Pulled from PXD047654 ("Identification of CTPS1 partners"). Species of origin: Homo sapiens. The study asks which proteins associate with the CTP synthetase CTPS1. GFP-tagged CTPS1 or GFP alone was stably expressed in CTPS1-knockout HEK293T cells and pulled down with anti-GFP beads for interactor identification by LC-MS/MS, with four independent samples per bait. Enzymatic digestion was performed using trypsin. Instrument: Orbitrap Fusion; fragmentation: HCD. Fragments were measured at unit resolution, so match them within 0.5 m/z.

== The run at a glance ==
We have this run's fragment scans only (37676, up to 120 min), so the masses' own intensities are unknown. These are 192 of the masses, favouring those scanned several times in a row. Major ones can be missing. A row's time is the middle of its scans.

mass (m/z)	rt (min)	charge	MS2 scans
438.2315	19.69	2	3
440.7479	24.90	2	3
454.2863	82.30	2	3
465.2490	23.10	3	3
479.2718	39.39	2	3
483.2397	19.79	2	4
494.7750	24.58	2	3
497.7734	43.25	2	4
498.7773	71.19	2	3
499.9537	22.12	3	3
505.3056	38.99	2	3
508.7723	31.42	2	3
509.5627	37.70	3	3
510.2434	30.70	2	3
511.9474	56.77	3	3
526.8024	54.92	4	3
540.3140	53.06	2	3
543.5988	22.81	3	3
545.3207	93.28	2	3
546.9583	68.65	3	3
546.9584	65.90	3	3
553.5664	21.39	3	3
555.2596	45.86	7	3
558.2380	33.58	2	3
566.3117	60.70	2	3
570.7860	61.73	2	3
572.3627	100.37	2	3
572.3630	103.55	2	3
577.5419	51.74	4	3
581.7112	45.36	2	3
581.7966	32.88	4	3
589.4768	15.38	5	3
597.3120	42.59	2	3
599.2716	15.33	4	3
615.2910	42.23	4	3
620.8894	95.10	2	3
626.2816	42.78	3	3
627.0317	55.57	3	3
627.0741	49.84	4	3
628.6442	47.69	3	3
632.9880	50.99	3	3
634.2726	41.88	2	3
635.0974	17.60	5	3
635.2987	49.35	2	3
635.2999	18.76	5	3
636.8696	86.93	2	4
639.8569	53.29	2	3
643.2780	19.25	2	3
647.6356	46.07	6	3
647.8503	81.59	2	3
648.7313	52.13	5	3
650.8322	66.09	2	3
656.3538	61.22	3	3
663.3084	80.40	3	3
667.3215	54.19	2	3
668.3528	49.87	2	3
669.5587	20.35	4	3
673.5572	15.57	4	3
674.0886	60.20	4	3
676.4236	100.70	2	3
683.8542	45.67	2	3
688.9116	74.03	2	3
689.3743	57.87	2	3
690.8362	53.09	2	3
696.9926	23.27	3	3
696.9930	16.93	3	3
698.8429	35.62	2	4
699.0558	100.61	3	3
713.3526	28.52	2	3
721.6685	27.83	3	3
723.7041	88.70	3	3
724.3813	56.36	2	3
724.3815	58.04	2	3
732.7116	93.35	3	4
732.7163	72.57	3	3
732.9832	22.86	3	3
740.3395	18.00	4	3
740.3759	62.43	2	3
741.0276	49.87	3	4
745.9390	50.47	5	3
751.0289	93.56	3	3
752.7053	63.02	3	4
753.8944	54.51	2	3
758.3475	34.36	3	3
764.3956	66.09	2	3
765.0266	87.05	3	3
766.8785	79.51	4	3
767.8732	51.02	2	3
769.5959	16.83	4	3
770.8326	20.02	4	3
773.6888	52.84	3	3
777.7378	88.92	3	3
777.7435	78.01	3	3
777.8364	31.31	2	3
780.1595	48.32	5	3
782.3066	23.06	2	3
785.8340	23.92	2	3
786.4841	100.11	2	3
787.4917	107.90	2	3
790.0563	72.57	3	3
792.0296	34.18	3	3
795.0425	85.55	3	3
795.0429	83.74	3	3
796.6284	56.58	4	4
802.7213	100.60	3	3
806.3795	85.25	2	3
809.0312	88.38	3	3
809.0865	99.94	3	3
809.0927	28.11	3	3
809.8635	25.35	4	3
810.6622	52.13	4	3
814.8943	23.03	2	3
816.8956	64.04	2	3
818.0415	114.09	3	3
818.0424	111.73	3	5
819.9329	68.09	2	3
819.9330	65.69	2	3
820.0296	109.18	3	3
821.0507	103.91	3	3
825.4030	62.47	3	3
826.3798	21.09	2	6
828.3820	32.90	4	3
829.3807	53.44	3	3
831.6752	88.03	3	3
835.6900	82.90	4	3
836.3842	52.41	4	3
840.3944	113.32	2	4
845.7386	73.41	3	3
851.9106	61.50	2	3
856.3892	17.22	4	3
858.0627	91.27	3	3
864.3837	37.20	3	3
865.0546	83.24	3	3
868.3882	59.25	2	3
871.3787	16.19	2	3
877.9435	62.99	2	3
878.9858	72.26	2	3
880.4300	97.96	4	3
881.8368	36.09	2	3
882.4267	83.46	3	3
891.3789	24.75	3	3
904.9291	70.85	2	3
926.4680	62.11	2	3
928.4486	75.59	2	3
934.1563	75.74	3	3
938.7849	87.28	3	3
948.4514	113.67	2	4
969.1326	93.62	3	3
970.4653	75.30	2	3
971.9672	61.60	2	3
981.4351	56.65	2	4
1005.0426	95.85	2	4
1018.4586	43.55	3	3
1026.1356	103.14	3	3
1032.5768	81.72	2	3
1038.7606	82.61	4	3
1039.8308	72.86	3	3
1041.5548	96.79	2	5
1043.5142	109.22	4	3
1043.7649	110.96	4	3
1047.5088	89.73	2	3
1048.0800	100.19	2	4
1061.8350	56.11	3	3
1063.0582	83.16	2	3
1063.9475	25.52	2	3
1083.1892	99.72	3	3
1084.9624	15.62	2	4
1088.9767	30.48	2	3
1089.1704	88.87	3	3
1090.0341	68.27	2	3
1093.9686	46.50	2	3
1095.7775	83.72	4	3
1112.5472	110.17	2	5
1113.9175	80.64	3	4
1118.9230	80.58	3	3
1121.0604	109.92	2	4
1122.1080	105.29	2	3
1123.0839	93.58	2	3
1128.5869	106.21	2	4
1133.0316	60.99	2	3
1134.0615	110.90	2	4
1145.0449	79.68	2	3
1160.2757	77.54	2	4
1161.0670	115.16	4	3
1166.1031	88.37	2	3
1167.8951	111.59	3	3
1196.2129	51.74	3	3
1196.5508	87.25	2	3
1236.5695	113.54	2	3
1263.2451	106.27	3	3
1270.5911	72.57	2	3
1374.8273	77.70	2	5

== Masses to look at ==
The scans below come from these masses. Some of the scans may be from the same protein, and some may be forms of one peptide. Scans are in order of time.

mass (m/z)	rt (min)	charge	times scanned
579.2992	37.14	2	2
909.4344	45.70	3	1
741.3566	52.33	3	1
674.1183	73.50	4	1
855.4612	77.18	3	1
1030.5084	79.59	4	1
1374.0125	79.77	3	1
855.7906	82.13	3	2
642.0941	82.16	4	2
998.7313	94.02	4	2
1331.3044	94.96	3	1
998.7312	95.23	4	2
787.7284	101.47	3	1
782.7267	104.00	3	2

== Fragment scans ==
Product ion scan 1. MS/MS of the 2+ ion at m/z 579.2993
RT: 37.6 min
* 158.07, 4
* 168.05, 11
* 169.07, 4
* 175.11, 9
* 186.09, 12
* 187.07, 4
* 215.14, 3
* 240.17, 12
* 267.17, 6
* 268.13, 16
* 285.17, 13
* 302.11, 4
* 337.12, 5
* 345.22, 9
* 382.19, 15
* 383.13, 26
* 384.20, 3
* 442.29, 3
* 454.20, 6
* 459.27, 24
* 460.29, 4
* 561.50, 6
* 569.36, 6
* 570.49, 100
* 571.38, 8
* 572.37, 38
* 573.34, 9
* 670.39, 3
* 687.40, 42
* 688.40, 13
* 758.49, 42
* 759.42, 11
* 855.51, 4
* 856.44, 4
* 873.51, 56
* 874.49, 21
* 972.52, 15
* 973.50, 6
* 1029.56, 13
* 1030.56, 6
Likeliest peptide: QGVDADINGLR
Confidence: 99%
Source protein: Keratin, type I cytoskeletal 9 (KRT9, P35527) (or a close relative), a common contaminant
Ion assignments: precursor-H2O 2+ 570.49, y8 873.51, y6 687.40, y7 758.49, y5 572.37, b4-NH3 383.13, y4 459.27, y8 isotope 874.49, b3-NH3 268.13, y9 972.52, b4-H2O 382.19, b3 285.17, y10 1029.56, y6 isotope 688.40, b2 186.09, y7 isotope 759.42, b2-H2O 168.05, y5 isotope 573.34, y1 175.11, y3 345.22, b6-NH3 569.36, y9 isotope 973.50, y10 isotope 1030.56, b5-NH3 454.20, b3-H2O 267.17, y8-NH3 856.44, y4 isotope 460.29, y8-H2O 855.51, y6-NH3 670.39, b4-NH3 isotope 384.20, y4-NH3 442.29

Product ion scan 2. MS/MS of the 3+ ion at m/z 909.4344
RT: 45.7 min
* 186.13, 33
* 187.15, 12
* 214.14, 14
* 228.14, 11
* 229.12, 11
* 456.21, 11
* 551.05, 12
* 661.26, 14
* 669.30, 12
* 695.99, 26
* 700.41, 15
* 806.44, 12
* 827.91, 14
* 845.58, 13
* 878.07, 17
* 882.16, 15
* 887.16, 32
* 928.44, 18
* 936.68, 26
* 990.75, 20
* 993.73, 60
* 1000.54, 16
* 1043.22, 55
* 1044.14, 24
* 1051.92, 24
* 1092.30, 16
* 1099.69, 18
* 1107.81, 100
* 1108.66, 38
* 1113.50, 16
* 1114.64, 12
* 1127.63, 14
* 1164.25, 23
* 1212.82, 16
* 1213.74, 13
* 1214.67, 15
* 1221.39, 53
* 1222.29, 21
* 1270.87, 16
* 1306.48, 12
Likeliest peptide: NHKEEM(ox)SQLTGQNSGDVNVEINVAP
Confidence: 90%
Source protein: Keratin, type I cytoskeletal 9 (KRT9, P35527) (or a close relative), a common contaminant
Ion assignments: b20 2+ 1107.81, b18 2+ 993.73, b19 2+ 1043.22, b22 2+ 1221.39, b16 2+ 887.16, b17 2+ or y9-H2O 936.68, b19 3+ 695.99, b21 2+ 1164.25, b16-H2O 2+ 878.07, b8 1000.54, b23 2+ 1270.87, b9 1113.50, b12 2+ 700.41, b10 1214.67, b24 2+ 1306.48, b9 isotope 1114.64

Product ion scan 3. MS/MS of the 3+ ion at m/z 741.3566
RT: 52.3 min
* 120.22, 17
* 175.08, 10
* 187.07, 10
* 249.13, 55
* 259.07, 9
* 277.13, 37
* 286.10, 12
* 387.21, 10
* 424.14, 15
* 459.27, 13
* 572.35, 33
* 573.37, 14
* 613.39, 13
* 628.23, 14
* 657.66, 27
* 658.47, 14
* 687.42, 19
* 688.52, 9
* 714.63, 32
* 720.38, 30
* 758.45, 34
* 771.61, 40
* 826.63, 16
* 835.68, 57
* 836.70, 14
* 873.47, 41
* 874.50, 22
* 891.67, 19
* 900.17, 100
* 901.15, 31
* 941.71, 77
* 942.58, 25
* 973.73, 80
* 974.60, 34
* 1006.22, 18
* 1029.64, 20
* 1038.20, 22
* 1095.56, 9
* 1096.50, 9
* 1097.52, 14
Compared with scan 1, this peptide measures about 1064.46 Da heavier. The peaks in common include scan 1's y1, y4, y5, y6, y7, y8 and y10.
Likeliest peptide: FEM(ox)EQNLRQ(deam)GVDADINGLR
Confidence: 85%
Could also be: FEM(ox)EQN(deam)LRQGVDADINGLR (10%)
The fragments leave the site open.
Source protein: Keratin, type I cytoskeletal 9 (KRT9, P35527) (or a close relative), a common contaminant
Ion assignments (best match): y16 2+ 900.17, y17 2+ 973.73, y15 2+ 835.68, a2 249.13, y8 873.47, y14 2+ 771.61, b2 277.13, y7 758.45, y5 572.35, y13 2+ 714.63, y18 2+ 1038.20, y8 isotope 874.50, y10 1029.64, y6 687.42, b3 424.14, y5 isotope 573.37, y4 459.27, y1 175.08, b2-H2O 259.07, y6 isotope 688.52

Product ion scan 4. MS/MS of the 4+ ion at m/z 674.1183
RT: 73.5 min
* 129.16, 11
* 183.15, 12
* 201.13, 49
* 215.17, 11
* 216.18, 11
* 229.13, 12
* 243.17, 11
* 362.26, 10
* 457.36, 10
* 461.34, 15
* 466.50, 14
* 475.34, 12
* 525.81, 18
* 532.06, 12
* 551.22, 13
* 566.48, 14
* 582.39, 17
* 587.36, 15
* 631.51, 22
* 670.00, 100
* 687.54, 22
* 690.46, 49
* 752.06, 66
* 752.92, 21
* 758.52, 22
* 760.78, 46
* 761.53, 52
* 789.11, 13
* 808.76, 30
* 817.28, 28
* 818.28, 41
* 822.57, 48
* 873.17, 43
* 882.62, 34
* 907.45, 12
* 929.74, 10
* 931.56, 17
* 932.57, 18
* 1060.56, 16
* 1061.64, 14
Likeliest peptide: EVTQLRHGVQ(deam)ELEIELQSQLSKK
Confidence: 60%
Could also be: EVTQ(deam)LRHGVQELEIELQSQLSKK (25%)
The fragments leave the site open.
Source protein: Keratin, type I cytoskeletal 9 (KRT9, P35527) (or a close relative), a common contaminant
Ion assignments (best match): precursor-H2O 4+ 670.00, b13-H2O 2+ 752.06, a2 201.13, y6 690.46, y21 3+ 822.57, b13 2+ 760.78, b15-H2O 2+ 873.17, y7 818.28, b14-H2O 2+ or b14-NH3 2+ 808.76, b14 2+ 817.28, b12-H2O 2+ 687.54, y8 931.56, y9 1060.56, y10 2+ 587.36, b8 2+ 461.34, y8 2+ 466.50, y20 3+ 789.11, y4 475.34, b2 229.13, b16-H2O 2+ 929.74, y3 362.26

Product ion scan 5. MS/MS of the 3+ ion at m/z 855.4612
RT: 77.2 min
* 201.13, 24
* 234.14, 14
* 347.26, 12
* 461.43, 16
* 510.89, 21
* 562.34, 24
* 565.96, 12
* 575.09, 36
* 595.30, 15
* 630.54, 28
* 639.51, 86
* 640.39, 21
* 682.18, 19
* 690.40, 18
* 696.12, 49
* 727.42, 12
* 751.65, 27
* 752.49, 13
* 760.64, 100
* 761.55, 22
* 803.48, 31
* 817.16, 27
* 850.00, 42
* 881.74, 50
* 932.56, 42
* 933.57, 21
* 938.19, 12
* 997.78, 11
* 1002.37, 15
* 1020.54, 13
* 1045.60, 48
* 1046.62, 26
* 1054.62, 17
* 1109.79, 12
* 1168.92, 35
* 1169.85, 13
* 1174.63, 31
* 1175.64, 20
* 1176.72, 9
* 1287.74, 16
Likeliest peptide: EVTQLRHGVQELEIELQSQLSK
Confidence: 99%
Source protein: Keratin, type I cytoskeletal 9 (KRT9, P35527) (or a close relative), a common contaminant
Ion assignments: b13 2+ 760.64, b11 2+ 639.51, b15 2+ 881.74, b12 2+ 696.12, y9 1045.60, y8 932.56, b10 2+ 575.09, y20 2+ 1168.92, y10 1174.63, y7 803.48, b11-H2O 2+ 630.54, b13-H2O 2+ 751.65, b14 2+ 817.16, y9 isotope 1046.62, a2 201.13, y5 562.34, b9 2+ 510.89, y8 isotope 933.57, y10 isotope 1175.64, y6 690.40, y11 1287.74, b8 2+ 461.43, b17 2+ 1002.37, y2 234.14, b9 1020.54, b6 727.42, y3 347.26, b16 2+ 938.19, b19 2+ 1109.79, y17 2+ 997.78

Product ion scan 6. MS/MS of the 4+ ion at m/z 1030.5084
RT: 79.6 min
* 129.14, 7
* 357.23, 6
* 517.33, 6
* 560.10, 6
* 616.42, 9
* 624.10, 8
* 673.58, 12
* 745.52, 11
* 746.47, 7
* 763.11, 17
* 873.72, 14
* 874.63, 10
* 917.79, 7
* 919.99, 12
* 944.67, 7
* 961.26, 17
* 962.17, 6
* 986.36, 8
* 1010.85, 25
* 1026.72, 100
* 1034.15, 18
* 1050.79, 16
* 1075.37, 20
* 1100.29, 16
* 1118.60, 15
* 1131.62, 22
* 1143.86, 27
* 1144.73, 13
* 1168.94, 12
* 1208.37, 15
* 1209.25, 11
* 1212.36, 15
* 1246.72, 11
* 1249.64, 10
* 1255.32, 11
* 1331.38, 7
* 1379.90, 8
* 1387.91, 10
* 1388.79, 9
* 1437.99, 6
Likeliest peptide: KDIENQYETQITQIEHEVSSSGQEVQSSAKEVTQLR
Confidence: 99%
Source protein: Keratin, type I cytoskeletal 9 (KRT9, P35527) (or a close relative), a common contaminant
Ion assignments: y21 2+ or b19 2+ 1143.86, y19 2+ 1010.85, y30 3+ 1131.62, y20 2+ 1075.37, y28 3+ 1034.15, y18 2+ 961.26, y21 3+ or b19 3+ 763.11, b18 2+ 1100.29, b17 2+ 1050.79, y10 1118.60, y22 2+ 1208.37, y32 3+ 1212.36, y7 or y16 2+ 873.72, y12 2+ 673.58, b31 3+ 1168.94, y6 745.52, y11 1246.72, y33 3+ 1255.32, b24 2+ 1387.91, b10 1249.64, y5 616.42, y11 2+ 624.10, b16 2+ 986.36, y8 944.67, y35 3+ 1331.38, y6 isotope 746.47, y10 2+ 560.10, b3 357.23, y4 517.33

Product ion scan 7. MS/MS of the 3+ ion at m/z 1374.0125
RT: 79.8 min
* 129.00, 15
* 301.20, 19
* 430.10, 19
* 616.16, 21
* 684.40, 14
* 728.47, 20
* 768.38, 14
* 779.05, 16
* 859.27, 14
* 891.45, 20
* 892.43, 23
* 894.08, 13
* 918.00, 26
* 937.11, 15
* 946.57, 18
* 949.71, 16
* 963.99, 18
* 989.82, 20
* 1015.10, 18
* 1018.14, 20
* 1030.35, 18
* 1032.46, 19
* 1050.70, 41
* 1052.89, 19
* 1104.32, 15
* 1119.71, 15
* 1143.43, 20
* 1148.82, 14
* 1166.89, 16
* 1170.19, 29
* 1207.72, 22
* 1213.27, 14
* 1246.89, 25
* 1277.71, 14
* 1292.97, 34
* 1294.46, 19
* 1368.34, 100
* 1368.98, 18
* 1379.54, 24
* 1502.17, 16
Likeliest peptide: KDIENQYETQITQIEHEVSSSGQEVQSSAKEVTQLR at M+1
Confidence: 60%
Source protein: Keratin, type I cytoskeletal 9 (KRT9, P35527) (or a close relative), a common contaminant, if the peptide is right
Ion assignments: b17 2+ 1050.70, y34 3+ 1292.97, y11 1246.89, y25 2+ 1379.54, b7 891.45, b6 or y6-NH3 728.47, y21 2+ or b19 2+ 1143.43, b27 3+ 1030.35

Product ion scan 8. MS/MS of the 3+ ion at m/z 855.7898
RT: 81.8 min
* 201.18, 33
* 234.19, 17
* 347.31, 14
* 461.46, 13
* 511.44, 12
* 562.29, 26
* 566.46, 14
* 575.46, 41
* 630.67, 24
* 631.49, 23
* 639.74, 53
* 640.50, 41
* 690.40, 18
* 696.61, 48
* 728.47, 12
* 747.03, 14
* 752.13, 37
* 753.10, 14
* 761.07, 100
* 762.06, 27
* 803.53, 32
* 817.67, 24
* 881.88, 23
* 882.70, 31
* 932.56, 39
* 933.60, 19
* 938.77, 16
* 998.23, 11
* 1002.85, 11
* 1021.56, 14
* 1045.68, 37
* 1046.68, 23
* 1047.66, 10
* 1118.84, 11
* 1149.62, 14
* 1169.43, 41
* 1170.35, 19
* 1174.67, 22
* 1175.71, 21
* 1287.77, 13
Against scan 5, the neutral mass is about 0.99 Da heavier. Shared peaks include scan 5's y3, y5, y6, y7, y8, y9, y10 and y11.
Likeliest peptide: EVTQ(deam)LRHGVQELEIELQSQLSK
Confidence: 85%
Source protein: Keratin, type I cytoskeletal 9 (KRT9, P35527) (or a close relative), a common contaminant
Ion assignments: b13 2+ 761.07, b11 2+ 639.74, b12 2+ 696.61, y20 2+ 1169.43, b10 2+ 575.46, y8 932.56, b13-H2O 2+ 752.13, y9 1045.68, a2 201.18, y7 803.53, y5 562.29, b14 2+ 817.67, b15 2+ 881.88, y9 isotope 1046.68, y10 1174.67, y8 isotope 933.60, y6 690.40, y2 234.19, b16 2+ 938.77, y3 347.31, b10 1149.62, b9 1021.56, y11 1287.77, b9 2+ 511.44, b6 728.47, y19 2+ 1118.84, b17 2+ 1002.85

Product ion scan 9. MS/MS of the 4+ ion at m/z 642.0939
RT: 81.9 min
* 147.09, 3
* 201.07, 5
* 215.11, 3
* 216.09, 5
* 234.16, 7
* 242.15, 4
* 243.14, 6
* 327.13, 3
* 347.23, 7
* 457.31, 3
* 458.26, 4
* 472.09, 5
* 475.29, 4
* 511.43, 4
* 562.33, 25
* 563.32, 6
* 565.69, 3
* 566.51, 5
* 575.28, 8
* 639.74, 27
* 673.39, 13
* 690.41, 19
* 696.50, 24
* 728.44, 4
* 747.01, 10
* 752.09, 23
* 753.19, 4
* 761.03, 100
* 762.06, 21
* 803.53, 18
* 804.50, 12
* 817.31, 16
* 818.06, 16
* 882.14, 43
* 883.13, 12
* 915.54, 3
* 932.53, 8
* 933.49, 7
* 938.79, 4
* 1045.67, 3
The same neutral mass as scan 8, at another charge and at about the same time. The peaks in common include that scan's b16 2+, y2, y3, y5, y6, y7, y8 and y9.
Likeliest peptide: EVTQ(deam)LRHGVQELEIELQSQLSK
Confidence: 70%
Could also be: EVTQLRHGVQ(deam)ELEIELQSQLSK (15%)
The fragments leave the site open.
Source protein: Keratin, type I cytoskeletal 9 (KRT9, P35527) (or a close relative), a common contaminant
Ion assignments (best match): b13 2+ 761.03, b15 2+ 882.14, b11 2+ 639.74, y5 562.33, b12 2+ 696.50, b13-H2O 2+ 752.09, y6 690.41, y7 803.53, b14 2+ 817.31, y6-NH3 673.39, y7 isotope 804.50, y8 932.53, b10 2+ 575.28, y3 347.23, y2 234.16, y5 isotope 563.32, a2 201.07, y2-H2O 216.09, y4-NH3 458.26, b16 2+ 938.79, b9 2+ 511.43, y4 475.29, b6 728.44, y9 1045.67, y8-NH3 915.54, y1 147.09, y4-H2O 457.31

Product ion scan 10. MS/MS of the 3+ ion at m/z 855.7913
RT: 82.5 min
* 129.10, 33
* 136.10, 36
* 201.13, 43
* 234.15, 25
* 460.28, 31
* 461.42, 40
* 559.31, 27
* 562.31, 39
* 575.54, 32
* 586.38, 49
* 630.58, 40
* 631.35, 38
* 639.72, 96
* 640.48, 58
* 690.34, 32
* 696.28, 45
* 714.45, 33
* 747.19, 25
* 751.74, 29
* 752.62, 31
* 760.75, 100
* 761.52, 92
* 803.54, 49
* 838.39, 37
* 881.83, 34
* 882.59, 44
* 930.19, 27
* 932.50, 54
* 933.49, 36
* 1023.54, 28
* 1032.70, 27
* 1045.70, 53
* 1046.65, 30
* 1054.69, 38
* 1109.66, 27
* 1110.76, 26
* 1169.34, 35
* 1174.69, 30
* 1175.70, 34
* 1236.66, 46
The same precursor as scan 8. A modification may sit on another residue here, which would move the fragments between the two sites. The peaks in common include scan 8's y2, y5, y6, y7, y8, y9, y10 and y20 2+.
Likeliest peptide: EVTQLRHGVQ(deam)ELEIELQSQLSK
Confidence: 80%
Could also be: EVTQ(deam)LRHGVQELEIELQSQLSK (15%)
The fragments leave the site open.
Source protein: Keratin, type I cytoskeletal 9 (KRT9, P35527) (or a close relative), a common contaminant
Ion assignments (best match): b13 2+ 760.75, b11 2+ 639.72, y8 932.50, y9 1045.70, y7 803.54, b12 2+ 696.28, a2 201.13, b8 2+ 461.42, y5 562.31, y18 2+ 1054.69, y8 isotope 933.49, y20 2+ 1169.34, b15 2+ 881.83, y1-H2O 129.10, b10 2+ 575.54, y6 690.34, y10 1174.69, y9 isotope 1046.65, b13-H2O 2+ 751.74, y19-H2O 2+ 1109.66, y2 234.15

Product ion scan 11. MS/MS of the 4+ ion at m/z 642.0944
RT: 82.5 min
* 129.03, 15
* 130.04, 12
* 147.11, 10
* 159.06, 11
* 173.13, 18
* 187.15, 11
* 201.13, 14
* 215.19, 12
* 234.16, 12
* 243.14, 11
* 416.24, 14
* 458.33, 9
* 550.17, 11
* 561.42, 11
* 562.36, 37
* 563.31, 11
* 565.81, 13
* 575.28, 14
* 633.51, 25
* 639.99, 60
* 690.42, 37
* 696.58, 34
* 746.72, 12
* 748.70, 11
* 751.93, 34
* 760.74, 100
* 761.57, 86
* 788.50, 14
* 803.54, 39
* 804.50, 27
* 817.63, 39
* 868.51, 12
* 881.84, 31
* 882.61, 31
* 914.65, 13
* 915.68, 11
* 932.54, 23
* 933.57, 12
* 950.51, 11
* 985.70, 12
Same neutral mass as scan 8, in a different charge state. A modification may sit on another residue here, which would move the fragments between the two sites. The peaks in common include scan 8's b13 2+, b14 2+, b15 2+, y2, y5, y6, y7 and y8.
Likeliest peptide: EVTQLRHGVQ(deam)ELEIELQSQLSK
Confidence: 50%
Could also be: EVTQ(deam)LRHGVQELEIELQSQLSK (40%)
The fragments leave the site open.
Source protein: Keratin, type I cytoskeletal 9 (KRT9, P35527) (or a close relative), a common contaminant
Ion assignments (best match): b13 2+ 760.74, b11 2+ 639.99, y7 803.54, b14 2+ 817.63, y5 562.36, y6 690.42, b12 2+ 696.58, b13-H2O 2+ 751.93, b15 2+ 881.84, y8 932.54, b10 2+ 575.28, a2 201.13, y8 isotope 933.57, y2 234.16, y5 isotope 563.31, y1 147.11, b4 or y4-NH3 458.33

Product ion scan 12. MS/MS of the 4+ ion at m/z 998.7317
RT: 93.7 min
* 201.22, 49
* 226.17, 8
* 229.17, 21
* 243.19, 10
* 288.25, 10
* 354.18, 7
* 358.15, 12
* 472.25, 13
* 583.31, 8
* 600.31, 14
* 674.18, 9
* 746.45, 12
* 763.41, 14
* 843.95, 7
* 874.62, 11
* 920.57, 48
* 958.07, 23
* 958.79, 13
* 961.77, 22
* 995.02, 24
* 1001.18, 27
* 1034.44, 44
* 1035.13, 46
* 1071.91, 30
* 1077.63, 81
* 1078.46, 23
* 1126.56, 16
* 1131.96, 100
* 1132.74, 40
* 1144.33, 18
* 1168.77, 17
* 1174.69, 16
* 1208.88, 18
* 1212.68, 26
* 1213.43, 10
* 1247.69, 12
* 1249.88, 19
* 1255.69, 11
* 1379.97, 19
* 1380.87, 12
Compared with scan 6, this peptide measures about 127.11 Da lighter. The peaks in common include that scan's y28 3+, y30 3+, y32 3+ and y33 3+. Shifted by that mass, divided by the ion's charge: that scan's y22 2+ to 1144.33 (y21 2+ here).
Likeliest peptide: DIENQYETQITQIEHEVSSSGQEVQSSAKEVTQ(deam)LR
Confidence: 80%
Could also be: DIENQYETQITQIEHEVSSSGQEVQ(deam)SSAKEVTQLR (10%)
The fragments leave the site open.
Source protein: Keratin, type I cytoskeletal 9 (KRT9, P35527) (or a close relative), a common contaminant
Ion assignments (best match): y30 3+ 1131.96, y29 3+ 1077.63, a2 201.22, y25 3+ 920.57, y28 3+ 1034.44, y32 3+ 1212.68, y26 3+ 958.07, y18 2+ 961.77, b2 229.17, y25 2+ 1379.97, y21 2+ 1144.33, y22 2+ 1208.88, y31 3+ 1174.69, b6 763.41, b5 600.31, b4 472.25, y11 1247.69, b3 358.15, y6 746.45, y33 3+ 1255.69, y7 874.62, y2 288.25, y12 2+ 674.18, b5-NH3 583.31, y23 3+ 843.95

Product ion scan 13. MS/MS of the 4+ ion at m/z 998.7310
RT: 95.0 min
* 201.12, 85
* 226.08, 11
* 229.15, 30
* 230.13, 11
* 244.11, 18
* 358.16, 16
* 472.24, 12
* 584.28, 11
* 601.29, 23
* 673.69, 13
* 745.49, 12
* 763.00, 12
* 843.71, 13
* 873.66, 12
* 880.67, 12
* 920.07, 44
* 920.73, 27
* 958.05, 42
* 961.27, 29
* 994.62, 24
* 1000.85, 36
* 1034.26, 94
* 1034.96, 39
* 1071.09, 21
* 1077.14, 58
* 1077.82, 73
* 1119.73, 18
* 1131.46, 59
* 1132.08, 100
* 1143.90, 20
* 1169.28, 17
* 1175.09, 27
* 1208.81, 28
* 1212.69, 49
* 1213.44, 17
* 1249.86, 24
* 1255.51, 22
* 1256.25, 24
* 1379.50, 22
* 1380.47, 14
Likeliest peptide: DIENQ(deam)YETQITQIEHEVSSSGQEVQSSAKEVTQLR
Confidence: 50%
Could also be: DIENQYETQITQIEHEVSSSGQEVQ(deam)SSAKEVTQLR (10%); DIEN(deam)QYETQITQIEHEVSSSGQEVQSSAKEVTQLR (10%); DIENQYETQITQIEHEVSSSGQ(deam)EVQSSAKEVTQLR (5%)
The fragments leave the site open.
Source protein: Keratin, type I cytoskeletal 9 (KRT9, P35527) (or a close relative), a common contaminant, if the peptide is right
Ion assignments (best match): y28 3+ 1034.26, a2 201.12, y30 3+ 1131.46, y29 3+ 1077.14, y32 3+ 1212.69, y25 3+ 920.07, b2 229.15, y18 2+ 961.27, b5 601.29, y25 2+ 1379.50, y33 3+ or y23-H2O 2+ 1255.51, b18-H2O 2+ or y29-H2O 3+ 1071.09, y21 2+ 1143.90, b3 358.16, y23 3+ 843.71, y12 2+ 673.69, y7 873.66, y6 745.49, y21 3+ 763.00, b4 472.24, b5-NH3 584.28

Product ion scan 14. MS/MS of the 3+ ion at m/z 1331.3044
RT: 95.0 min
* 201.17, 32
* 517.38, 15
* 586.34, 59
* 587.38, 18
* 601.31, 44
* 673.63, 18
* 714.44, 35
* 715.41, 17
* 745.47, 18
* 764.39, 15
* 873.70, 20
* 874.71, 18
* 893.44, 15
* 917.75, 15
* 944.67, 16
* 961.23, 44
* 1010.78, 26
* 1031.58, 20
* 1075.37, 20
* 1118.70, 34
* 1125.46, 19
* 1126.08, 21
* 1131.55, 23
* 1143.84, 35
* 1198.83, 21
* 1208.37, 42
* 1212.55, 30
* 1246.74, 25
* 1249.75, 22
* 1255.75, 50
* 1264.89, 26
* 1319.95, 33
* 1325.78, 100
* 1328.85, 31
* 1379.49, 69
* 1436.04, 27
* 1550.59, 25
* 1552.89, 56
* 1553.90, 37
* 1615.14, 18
Compared with scan 6, this peptide measures about 127.11 Da lighter. The peaks in common include scan 6's y11, y12 2+, y18 2+, y19 2+, y20 2+, y22 2+, y30 3+ and y32 3+.
Likeliest peptide: DIENQ(deam)YETQITQIEHEVSSSGQEVQSSAKEVTQLR
Confidence: 50%
Could also be: DIEN(deam)QYETQITQIEHEVSSSGQEVQSSAKEVTQLR (40%)
The fragments leave the site open.
Source protein: Keratin, type I cytoskeletal 9 (KRT9, P35527) (or a close relative), a common contaminant
Ion assignments (best match): precursor-H2O 3+ 1325.78, y25 2+ 1379.49, y33 3+ or y23-H2O 2+ 1255.75, y18 2+ 961.23, b5 601.31, y22 2+ 1208.37, y21 2+ 1143.84, y10 1118.70, a2 201.17, y24 2+ 1328.85, y32 3+ 1212.55, y26 2+ 1436.04, y19 2+ 1010.78, y23 2+ 1264.89, y11 1246.74, y28 2+ 1550.59, y30 3+ 1131.55, y20 2+ 1075.37, y9 1031.58, y7 873.70, y30-H2O 3+ 1125.46, y6 745.47, y29 2+ 1615.14, y12 2+ 673.63, y8 944.67, y4 517.38, b7 893.44, y17 2+ 917.75, b6 764.39

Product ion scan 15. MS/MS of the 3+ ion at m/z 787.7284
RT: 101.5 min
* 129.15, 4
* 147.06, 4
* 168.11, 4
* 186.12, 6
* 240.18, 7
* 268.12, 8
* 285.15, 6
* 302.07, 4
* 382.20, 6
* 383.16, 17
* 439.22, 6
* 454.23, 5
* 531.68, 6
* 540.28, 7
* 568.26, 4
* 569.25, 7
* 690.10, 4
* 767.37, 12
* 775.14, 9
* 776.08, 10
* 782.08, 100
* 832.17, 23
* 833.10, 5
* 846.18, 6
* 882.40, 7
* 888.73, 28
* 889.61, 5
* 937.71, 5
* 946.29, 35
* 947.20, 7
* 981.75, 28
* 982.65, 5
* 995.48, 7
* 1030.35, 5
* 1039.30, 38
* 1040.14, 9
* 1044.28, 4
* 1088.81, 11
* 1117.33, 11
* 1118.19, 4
Likeliest peptide: QGVDADINGLRQVLDNLTM(diox)EK
Confidence: 90%
Source protein: Keratin, type I cytoskeletal 9 (KRT9, P35527) (or a close relative), a common contaminant
Ion assignments: precursor-H2O 3+ 782.08, y18 2+ 1039.30, y16 2+ 946.29, y15 2+ 888.73, y17 2+ 981.75, y14 2+ 832.17, b4-NH3 383.16, y6 767.37, y19 2+ 1088.81, y20 2+ 1117.33, y13 2+ 775.14, b3-NH3 268.12, y4 540.28, b6-NH3 569.25, y7 882.40, y8 995.48, b4-H2O 382.20, b3 285.15, y3 439.22, b2 186.12, b5-NH3 454.23, b2-H2O 168.11, y1-H2O 129.15, b6-H2O 568.26, y11 2+ 690.10, y1 147.06

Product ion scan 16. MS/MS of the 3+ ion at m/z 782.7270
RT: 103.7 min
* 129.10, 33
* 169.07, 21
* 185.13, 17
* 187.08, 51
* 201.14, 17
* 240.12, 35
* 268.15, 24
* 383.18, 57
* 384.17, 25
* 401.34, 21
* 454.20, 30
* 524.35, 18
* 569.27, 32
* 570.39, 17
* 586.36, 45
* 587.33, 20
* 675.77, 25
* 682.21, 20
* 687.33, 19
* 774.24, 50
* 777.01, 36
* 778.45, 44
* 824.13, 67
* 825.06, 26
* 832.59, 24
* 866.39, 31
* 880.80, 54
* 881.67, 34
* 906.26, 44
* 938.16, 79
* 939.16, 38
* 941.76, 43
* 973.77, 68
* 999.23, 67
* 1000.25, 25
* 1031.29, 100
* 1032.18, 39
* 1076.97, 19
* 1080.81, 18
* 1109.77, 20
Against scan 15, the neutral mass is about 15.00 Da lighter. Shifted by that mass, divided by the ion's charge: that scan's y15 2+ to 880.80, y17 2+ to 973.77, y19 2+ to 1080.81.
Likeliest peptide: Q(deam)GVDADINGLRQVLDNLTM(ox)EK
Confidence: 98%
Source protein: Keratin, type I cytoskeletal 9 (KRT9, P35527) (or a close relative), a common contaminant
Ion assignments: y18 2+ 1031.29, y16 2+ 938.16, y17 2+ 973.77, y14 2+ 824.13, b4-H2O 383.18, y15 2+ 880.80, b2 187.08, precursor-H2O 3+ 777.01, y1-H2O 129.10, b6-H2O 569.27, y7 866.39, b5-H2O 454.20, b13-H2O 2+ or b13-NH3 2+ 675.77, b3-H2O 268.15, b2-H2O 169.07, b4 401.34, b7-H2O or y11 2+ 682.21, y19 2+ 1080.81, y4 524.35, b4 2+ 201.14

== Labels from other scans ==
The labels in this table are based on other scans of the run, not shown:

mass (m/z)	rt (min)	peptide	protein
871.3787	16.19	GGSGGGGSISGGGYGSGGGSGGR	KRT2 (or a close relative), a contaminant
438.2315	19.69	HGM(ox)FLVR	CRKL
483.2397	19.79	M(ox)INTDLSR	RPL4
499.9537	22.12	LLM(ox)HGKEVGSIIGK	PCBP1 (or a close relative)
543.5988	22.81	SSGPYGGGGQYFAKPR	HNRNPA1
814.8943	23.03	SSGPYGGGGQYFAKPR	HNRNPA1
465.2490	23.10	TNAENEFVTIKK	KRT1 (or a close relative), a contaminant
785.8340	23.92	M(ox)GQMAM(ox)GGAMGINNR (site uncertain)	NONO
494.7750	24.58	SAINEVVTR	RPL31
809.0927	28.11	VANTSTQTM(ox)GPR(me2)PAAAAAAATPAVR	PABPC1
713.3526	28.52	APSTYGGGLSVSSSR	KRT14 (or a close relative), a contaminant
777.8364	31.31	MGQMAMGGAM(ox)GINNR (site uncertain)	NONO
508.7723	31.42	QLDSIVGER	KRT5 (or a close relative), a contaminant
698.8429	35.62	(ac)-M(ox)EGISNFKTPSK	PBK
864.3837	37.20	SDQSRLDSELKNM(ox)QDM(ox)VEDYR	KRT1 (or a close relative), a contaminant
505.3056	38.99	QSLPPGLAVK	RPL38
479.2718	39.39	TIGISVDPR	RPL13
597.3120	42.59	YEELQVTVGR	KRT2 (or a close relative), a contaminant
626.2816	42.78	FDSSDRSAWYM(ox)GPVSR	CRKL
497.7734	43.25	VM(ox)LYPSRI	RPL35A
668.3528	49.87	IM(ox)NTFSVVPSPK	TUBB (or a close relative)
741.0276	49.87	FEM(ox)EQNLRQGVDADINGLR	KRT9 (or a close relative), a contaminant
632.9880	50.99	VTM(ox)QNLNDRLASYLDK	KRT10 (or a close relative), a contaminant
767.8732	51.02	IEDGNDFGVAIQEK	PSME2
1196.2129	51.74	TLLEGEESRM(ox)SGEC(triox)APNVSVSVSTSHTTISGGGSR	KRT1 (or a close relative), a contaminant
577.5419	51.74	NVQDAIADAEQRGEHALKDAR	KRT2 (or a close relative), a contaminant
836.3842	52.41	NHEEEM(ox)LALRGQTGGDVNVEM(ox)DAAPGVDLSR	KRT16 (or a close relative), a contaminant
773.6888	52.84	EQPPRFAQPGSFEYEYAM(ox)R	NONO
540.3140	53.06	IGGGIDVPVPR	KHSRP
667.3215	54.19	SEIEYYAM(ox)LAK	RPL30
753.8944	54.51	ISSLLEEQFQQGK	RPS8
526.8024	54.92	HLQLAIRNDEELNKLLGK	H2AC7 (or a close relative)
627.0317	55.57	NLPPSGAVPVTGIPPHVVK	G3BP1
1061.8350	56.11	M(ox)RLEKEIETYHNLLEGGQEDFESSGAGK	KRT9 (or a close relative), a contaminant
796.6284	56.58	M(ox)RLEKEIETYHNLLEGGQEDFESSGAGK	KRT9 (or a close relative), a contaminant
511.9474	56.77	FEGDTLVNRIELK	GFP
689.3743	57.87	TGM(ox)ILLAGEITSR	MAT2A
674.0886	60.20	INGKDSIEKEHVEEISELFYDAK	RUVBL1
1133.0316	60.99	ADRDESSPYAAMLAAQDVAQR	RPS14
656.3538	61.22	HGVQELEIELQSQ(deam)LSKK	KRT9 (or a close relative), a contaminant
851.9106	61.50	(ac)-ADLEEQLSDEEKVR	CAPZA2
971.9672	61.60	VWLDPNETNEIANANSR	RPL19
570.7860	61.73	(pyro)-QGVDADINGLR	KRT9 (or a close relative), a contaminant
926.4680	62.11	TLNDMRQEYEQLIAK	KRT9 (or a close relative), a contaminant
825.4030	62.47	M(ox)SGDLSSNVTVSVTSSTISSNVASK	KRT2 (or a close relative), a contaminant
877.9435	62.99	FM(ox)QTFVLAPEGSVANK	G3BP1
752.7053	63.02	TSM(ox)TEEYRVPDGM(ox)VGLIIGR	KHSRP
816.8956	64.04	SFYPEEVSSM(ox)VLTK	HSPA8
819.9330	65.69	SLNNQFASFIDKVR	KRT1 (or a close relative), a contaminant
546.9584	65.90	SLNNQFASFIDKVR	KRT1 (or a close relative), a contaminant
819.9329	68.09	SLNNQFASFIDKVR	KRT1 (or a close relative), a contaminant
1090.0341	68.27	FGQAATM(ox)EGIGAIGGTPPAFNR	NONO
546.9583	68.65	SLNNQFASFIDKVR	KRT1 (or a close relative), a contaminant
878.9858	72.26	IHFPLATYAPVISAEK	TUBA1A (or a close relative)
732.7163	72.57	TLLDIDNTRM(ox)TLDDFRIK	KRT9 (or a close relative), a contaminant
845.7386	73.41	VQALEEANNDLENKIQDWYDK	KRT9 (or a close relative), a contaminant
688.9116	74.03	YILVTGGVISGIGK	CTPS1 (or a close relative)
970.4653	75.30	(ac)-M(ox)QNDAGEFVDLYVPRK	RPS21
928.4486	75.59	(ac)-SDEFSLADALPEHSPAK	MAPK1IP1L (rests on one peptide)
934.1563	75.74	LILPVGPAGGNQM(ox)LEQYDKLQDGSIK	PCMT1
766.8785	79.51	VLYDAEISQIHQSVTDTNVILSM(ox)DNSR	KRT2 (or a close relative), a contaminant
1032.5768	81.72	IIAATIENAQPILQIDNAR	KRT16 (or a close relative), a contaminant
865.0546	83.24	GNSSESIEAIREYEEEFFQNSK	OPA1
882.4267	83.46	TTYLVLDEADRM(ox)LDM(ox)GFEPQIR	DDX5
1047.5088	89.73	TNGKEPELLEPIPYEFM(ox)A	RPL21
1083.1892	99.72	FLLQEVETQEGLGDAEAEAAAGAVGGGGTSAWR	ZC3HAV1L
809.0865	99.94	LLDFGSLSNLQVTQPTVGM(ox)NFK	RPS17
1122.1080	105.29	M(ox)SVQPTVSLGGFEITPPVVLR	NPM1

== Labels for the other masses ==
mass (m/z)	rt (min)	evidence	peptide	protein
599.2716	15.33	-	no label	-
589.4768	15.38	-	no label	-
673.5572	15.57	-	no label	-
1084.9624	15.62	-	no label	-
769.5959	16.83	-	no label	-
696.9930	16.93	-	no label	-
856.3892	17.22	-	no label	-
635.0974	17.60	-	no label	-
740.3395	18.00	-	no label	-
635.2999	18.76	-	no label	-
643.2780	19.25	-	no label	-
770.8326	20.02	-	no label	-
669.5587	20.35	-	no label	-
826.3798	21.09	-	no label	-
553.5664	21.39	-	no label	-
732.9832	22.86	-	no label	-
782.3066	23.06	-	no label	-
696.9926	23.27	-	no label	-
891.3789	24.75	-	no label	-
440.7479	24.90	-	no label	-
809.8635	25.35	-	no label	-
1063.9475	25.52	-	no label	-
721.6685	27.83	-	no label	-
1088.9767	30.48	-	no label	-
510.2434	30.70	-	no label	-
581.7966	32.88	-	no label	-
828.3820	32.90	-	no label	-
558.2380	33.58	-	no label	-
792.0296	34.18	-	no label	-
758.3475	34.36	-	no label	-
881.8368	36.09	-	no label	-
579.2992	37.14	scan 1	QGVDADINGLR	KRT9 (or a close relative), a contaminant
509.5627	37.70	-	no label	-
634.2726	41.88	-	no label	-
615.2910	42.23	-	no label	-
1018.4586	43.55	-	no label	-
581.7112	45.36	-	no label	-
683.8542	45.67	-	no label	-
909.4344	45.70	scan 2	NHKEEM(ox)SQLTGQNSGDVNVEINVAP	KRT9 (or a close relative), a contaminant
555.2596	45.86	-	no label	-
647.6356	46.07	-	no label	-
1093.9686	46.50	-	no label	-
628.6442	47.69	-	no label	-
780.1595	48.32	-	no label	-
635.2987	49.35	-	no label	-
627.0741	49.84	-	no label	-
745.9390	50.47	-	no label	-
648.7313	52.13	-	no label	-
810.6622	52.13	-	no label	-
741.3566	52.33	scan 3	FEM(ox)EQNLRQ(deam)GVDADINGLR (site uncertain)	KRT9 (or a close relative), a contaminant
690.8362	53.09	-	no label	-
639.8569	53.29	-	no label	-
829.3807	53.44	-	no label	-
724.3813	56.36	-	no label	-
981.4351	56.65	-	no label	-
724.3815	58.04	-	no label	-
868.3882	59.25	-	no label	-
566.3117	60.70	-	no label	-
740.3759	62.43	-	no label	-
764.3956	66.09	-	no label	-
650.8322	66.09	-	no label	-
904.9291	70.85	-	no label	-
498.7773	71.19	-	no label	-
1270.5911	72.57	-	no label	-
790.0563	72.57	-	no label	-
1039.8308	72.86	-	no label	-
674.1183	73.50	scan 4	EVTQLRHGVQ(deam)ELEIELQSQLSKK (site uncertain)	KRT9 (or a close relative), a contaminant
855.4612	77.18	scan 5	EVTQLRHGVQELEIELQSQLSK	KRT9 (or a close relative), a contaminant
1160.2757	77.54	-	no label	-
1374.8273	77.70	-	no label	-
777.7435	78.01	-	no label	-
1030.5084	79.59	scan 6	KDIENQYETQITQIEHEVSSSGQEVQSSAKEVTQLR	KRT9 (or a close relative), a contaminant
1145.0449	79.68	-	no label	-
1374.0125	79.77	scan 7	KDIENQYETQITQIEHEVSSSGQEVQSSAKEVTQLR at M+1 (uncertain)	KRT9 (or a close relative), a contaminant, if the peptide is right
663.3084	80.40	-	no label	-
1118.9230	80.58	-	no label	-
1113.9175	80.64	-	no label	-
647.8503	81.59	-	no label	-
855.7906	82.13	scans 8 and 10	EVTQ(deam)LRHGVQELEIELQSQLSK	KRT9 (or a close relative), a contaminant
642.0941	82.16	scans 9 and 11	EVTQ(deam)LRHGVQELEIELQSQLSK (site uncertain)	KRT9 (or a close relative), a contaminant
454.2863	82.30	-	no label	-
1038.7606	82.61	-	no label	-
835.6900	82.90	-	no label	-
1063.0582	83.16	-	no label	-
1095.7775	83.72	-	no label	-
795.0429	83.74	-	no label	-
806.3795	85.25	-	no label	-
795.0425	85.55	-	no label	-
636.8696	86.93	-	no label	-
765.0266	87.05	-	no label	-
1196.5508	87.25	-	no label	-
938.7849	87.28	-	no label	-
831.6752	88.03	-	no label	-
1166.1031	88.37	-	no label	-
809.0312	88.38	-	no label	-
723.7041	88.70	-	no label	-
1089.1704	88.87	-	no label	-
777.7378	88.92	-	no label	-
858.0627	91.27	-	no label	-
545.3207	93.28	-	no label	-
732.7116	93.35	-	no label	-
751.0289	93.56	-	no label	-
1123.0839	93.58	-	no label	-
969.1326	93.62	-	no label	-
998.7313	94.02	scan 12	DIENQYETQITQIEHEVSSSGQEVQSSAKEVTQ(deam)LR (site uncertain)	KRT9 (or a close relative), a contaminant
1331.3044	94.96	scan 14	DIENQ(deam)YETQITQIEHEVSSSGQEVQSSAKEVTQLR (site uncertain)	KRT9 (or a close relative), a contaminant
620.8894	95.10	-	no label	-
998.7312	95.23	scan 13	DIENQ(deam)YETQITQIEHEVSSSGQEVQSSAKEVTQLR (only a guess)	KRT9 (or a close relative), a contaminant, if the peptide is right
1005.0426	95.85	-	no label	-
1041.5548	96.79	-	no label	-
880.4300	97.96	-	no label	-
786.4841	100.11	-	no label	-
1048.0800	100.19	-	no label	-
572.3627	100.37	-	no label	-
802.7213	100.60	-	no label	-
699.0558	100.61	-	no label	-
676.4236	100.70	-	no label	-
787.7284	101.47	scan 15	QGVDADINGLRQVLDNLTM(diox)EK	KRT9 (or a close relative), a contaminant
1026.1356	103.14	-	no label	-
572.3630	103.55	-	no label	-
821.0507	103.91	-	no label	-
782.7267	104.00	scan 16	Q(deam)GVDADINGLRQVLDNLTM(ox)EK	KRT9 (or a close relative), a contaminant
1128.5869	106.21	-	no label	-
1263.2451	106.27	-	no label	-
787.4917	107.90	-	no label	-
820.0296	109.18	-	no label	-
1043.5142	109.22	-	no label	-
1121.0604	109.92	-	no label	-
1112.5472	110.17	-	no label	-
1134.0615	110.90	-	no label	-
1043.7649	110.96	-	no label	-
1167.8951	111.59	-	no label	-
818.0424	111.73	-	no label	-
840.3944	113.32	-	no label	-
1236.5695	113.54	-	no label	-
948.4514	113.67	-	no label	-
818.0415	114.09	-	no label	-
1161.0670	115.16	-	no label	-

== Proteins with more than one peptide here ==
- Scans 1, 2, 3, 4, 5, 6, 8, 9, 10, 11, 12, 14, 15 and 16: 8 peptides of Keratin, type I cytoskeletal 9 (KRT9, P35527), a common contaminant. These scans cover residues 243-271, 291-315 and 339-391 of its 623 residues. Scans 7 and 13 may belong here too.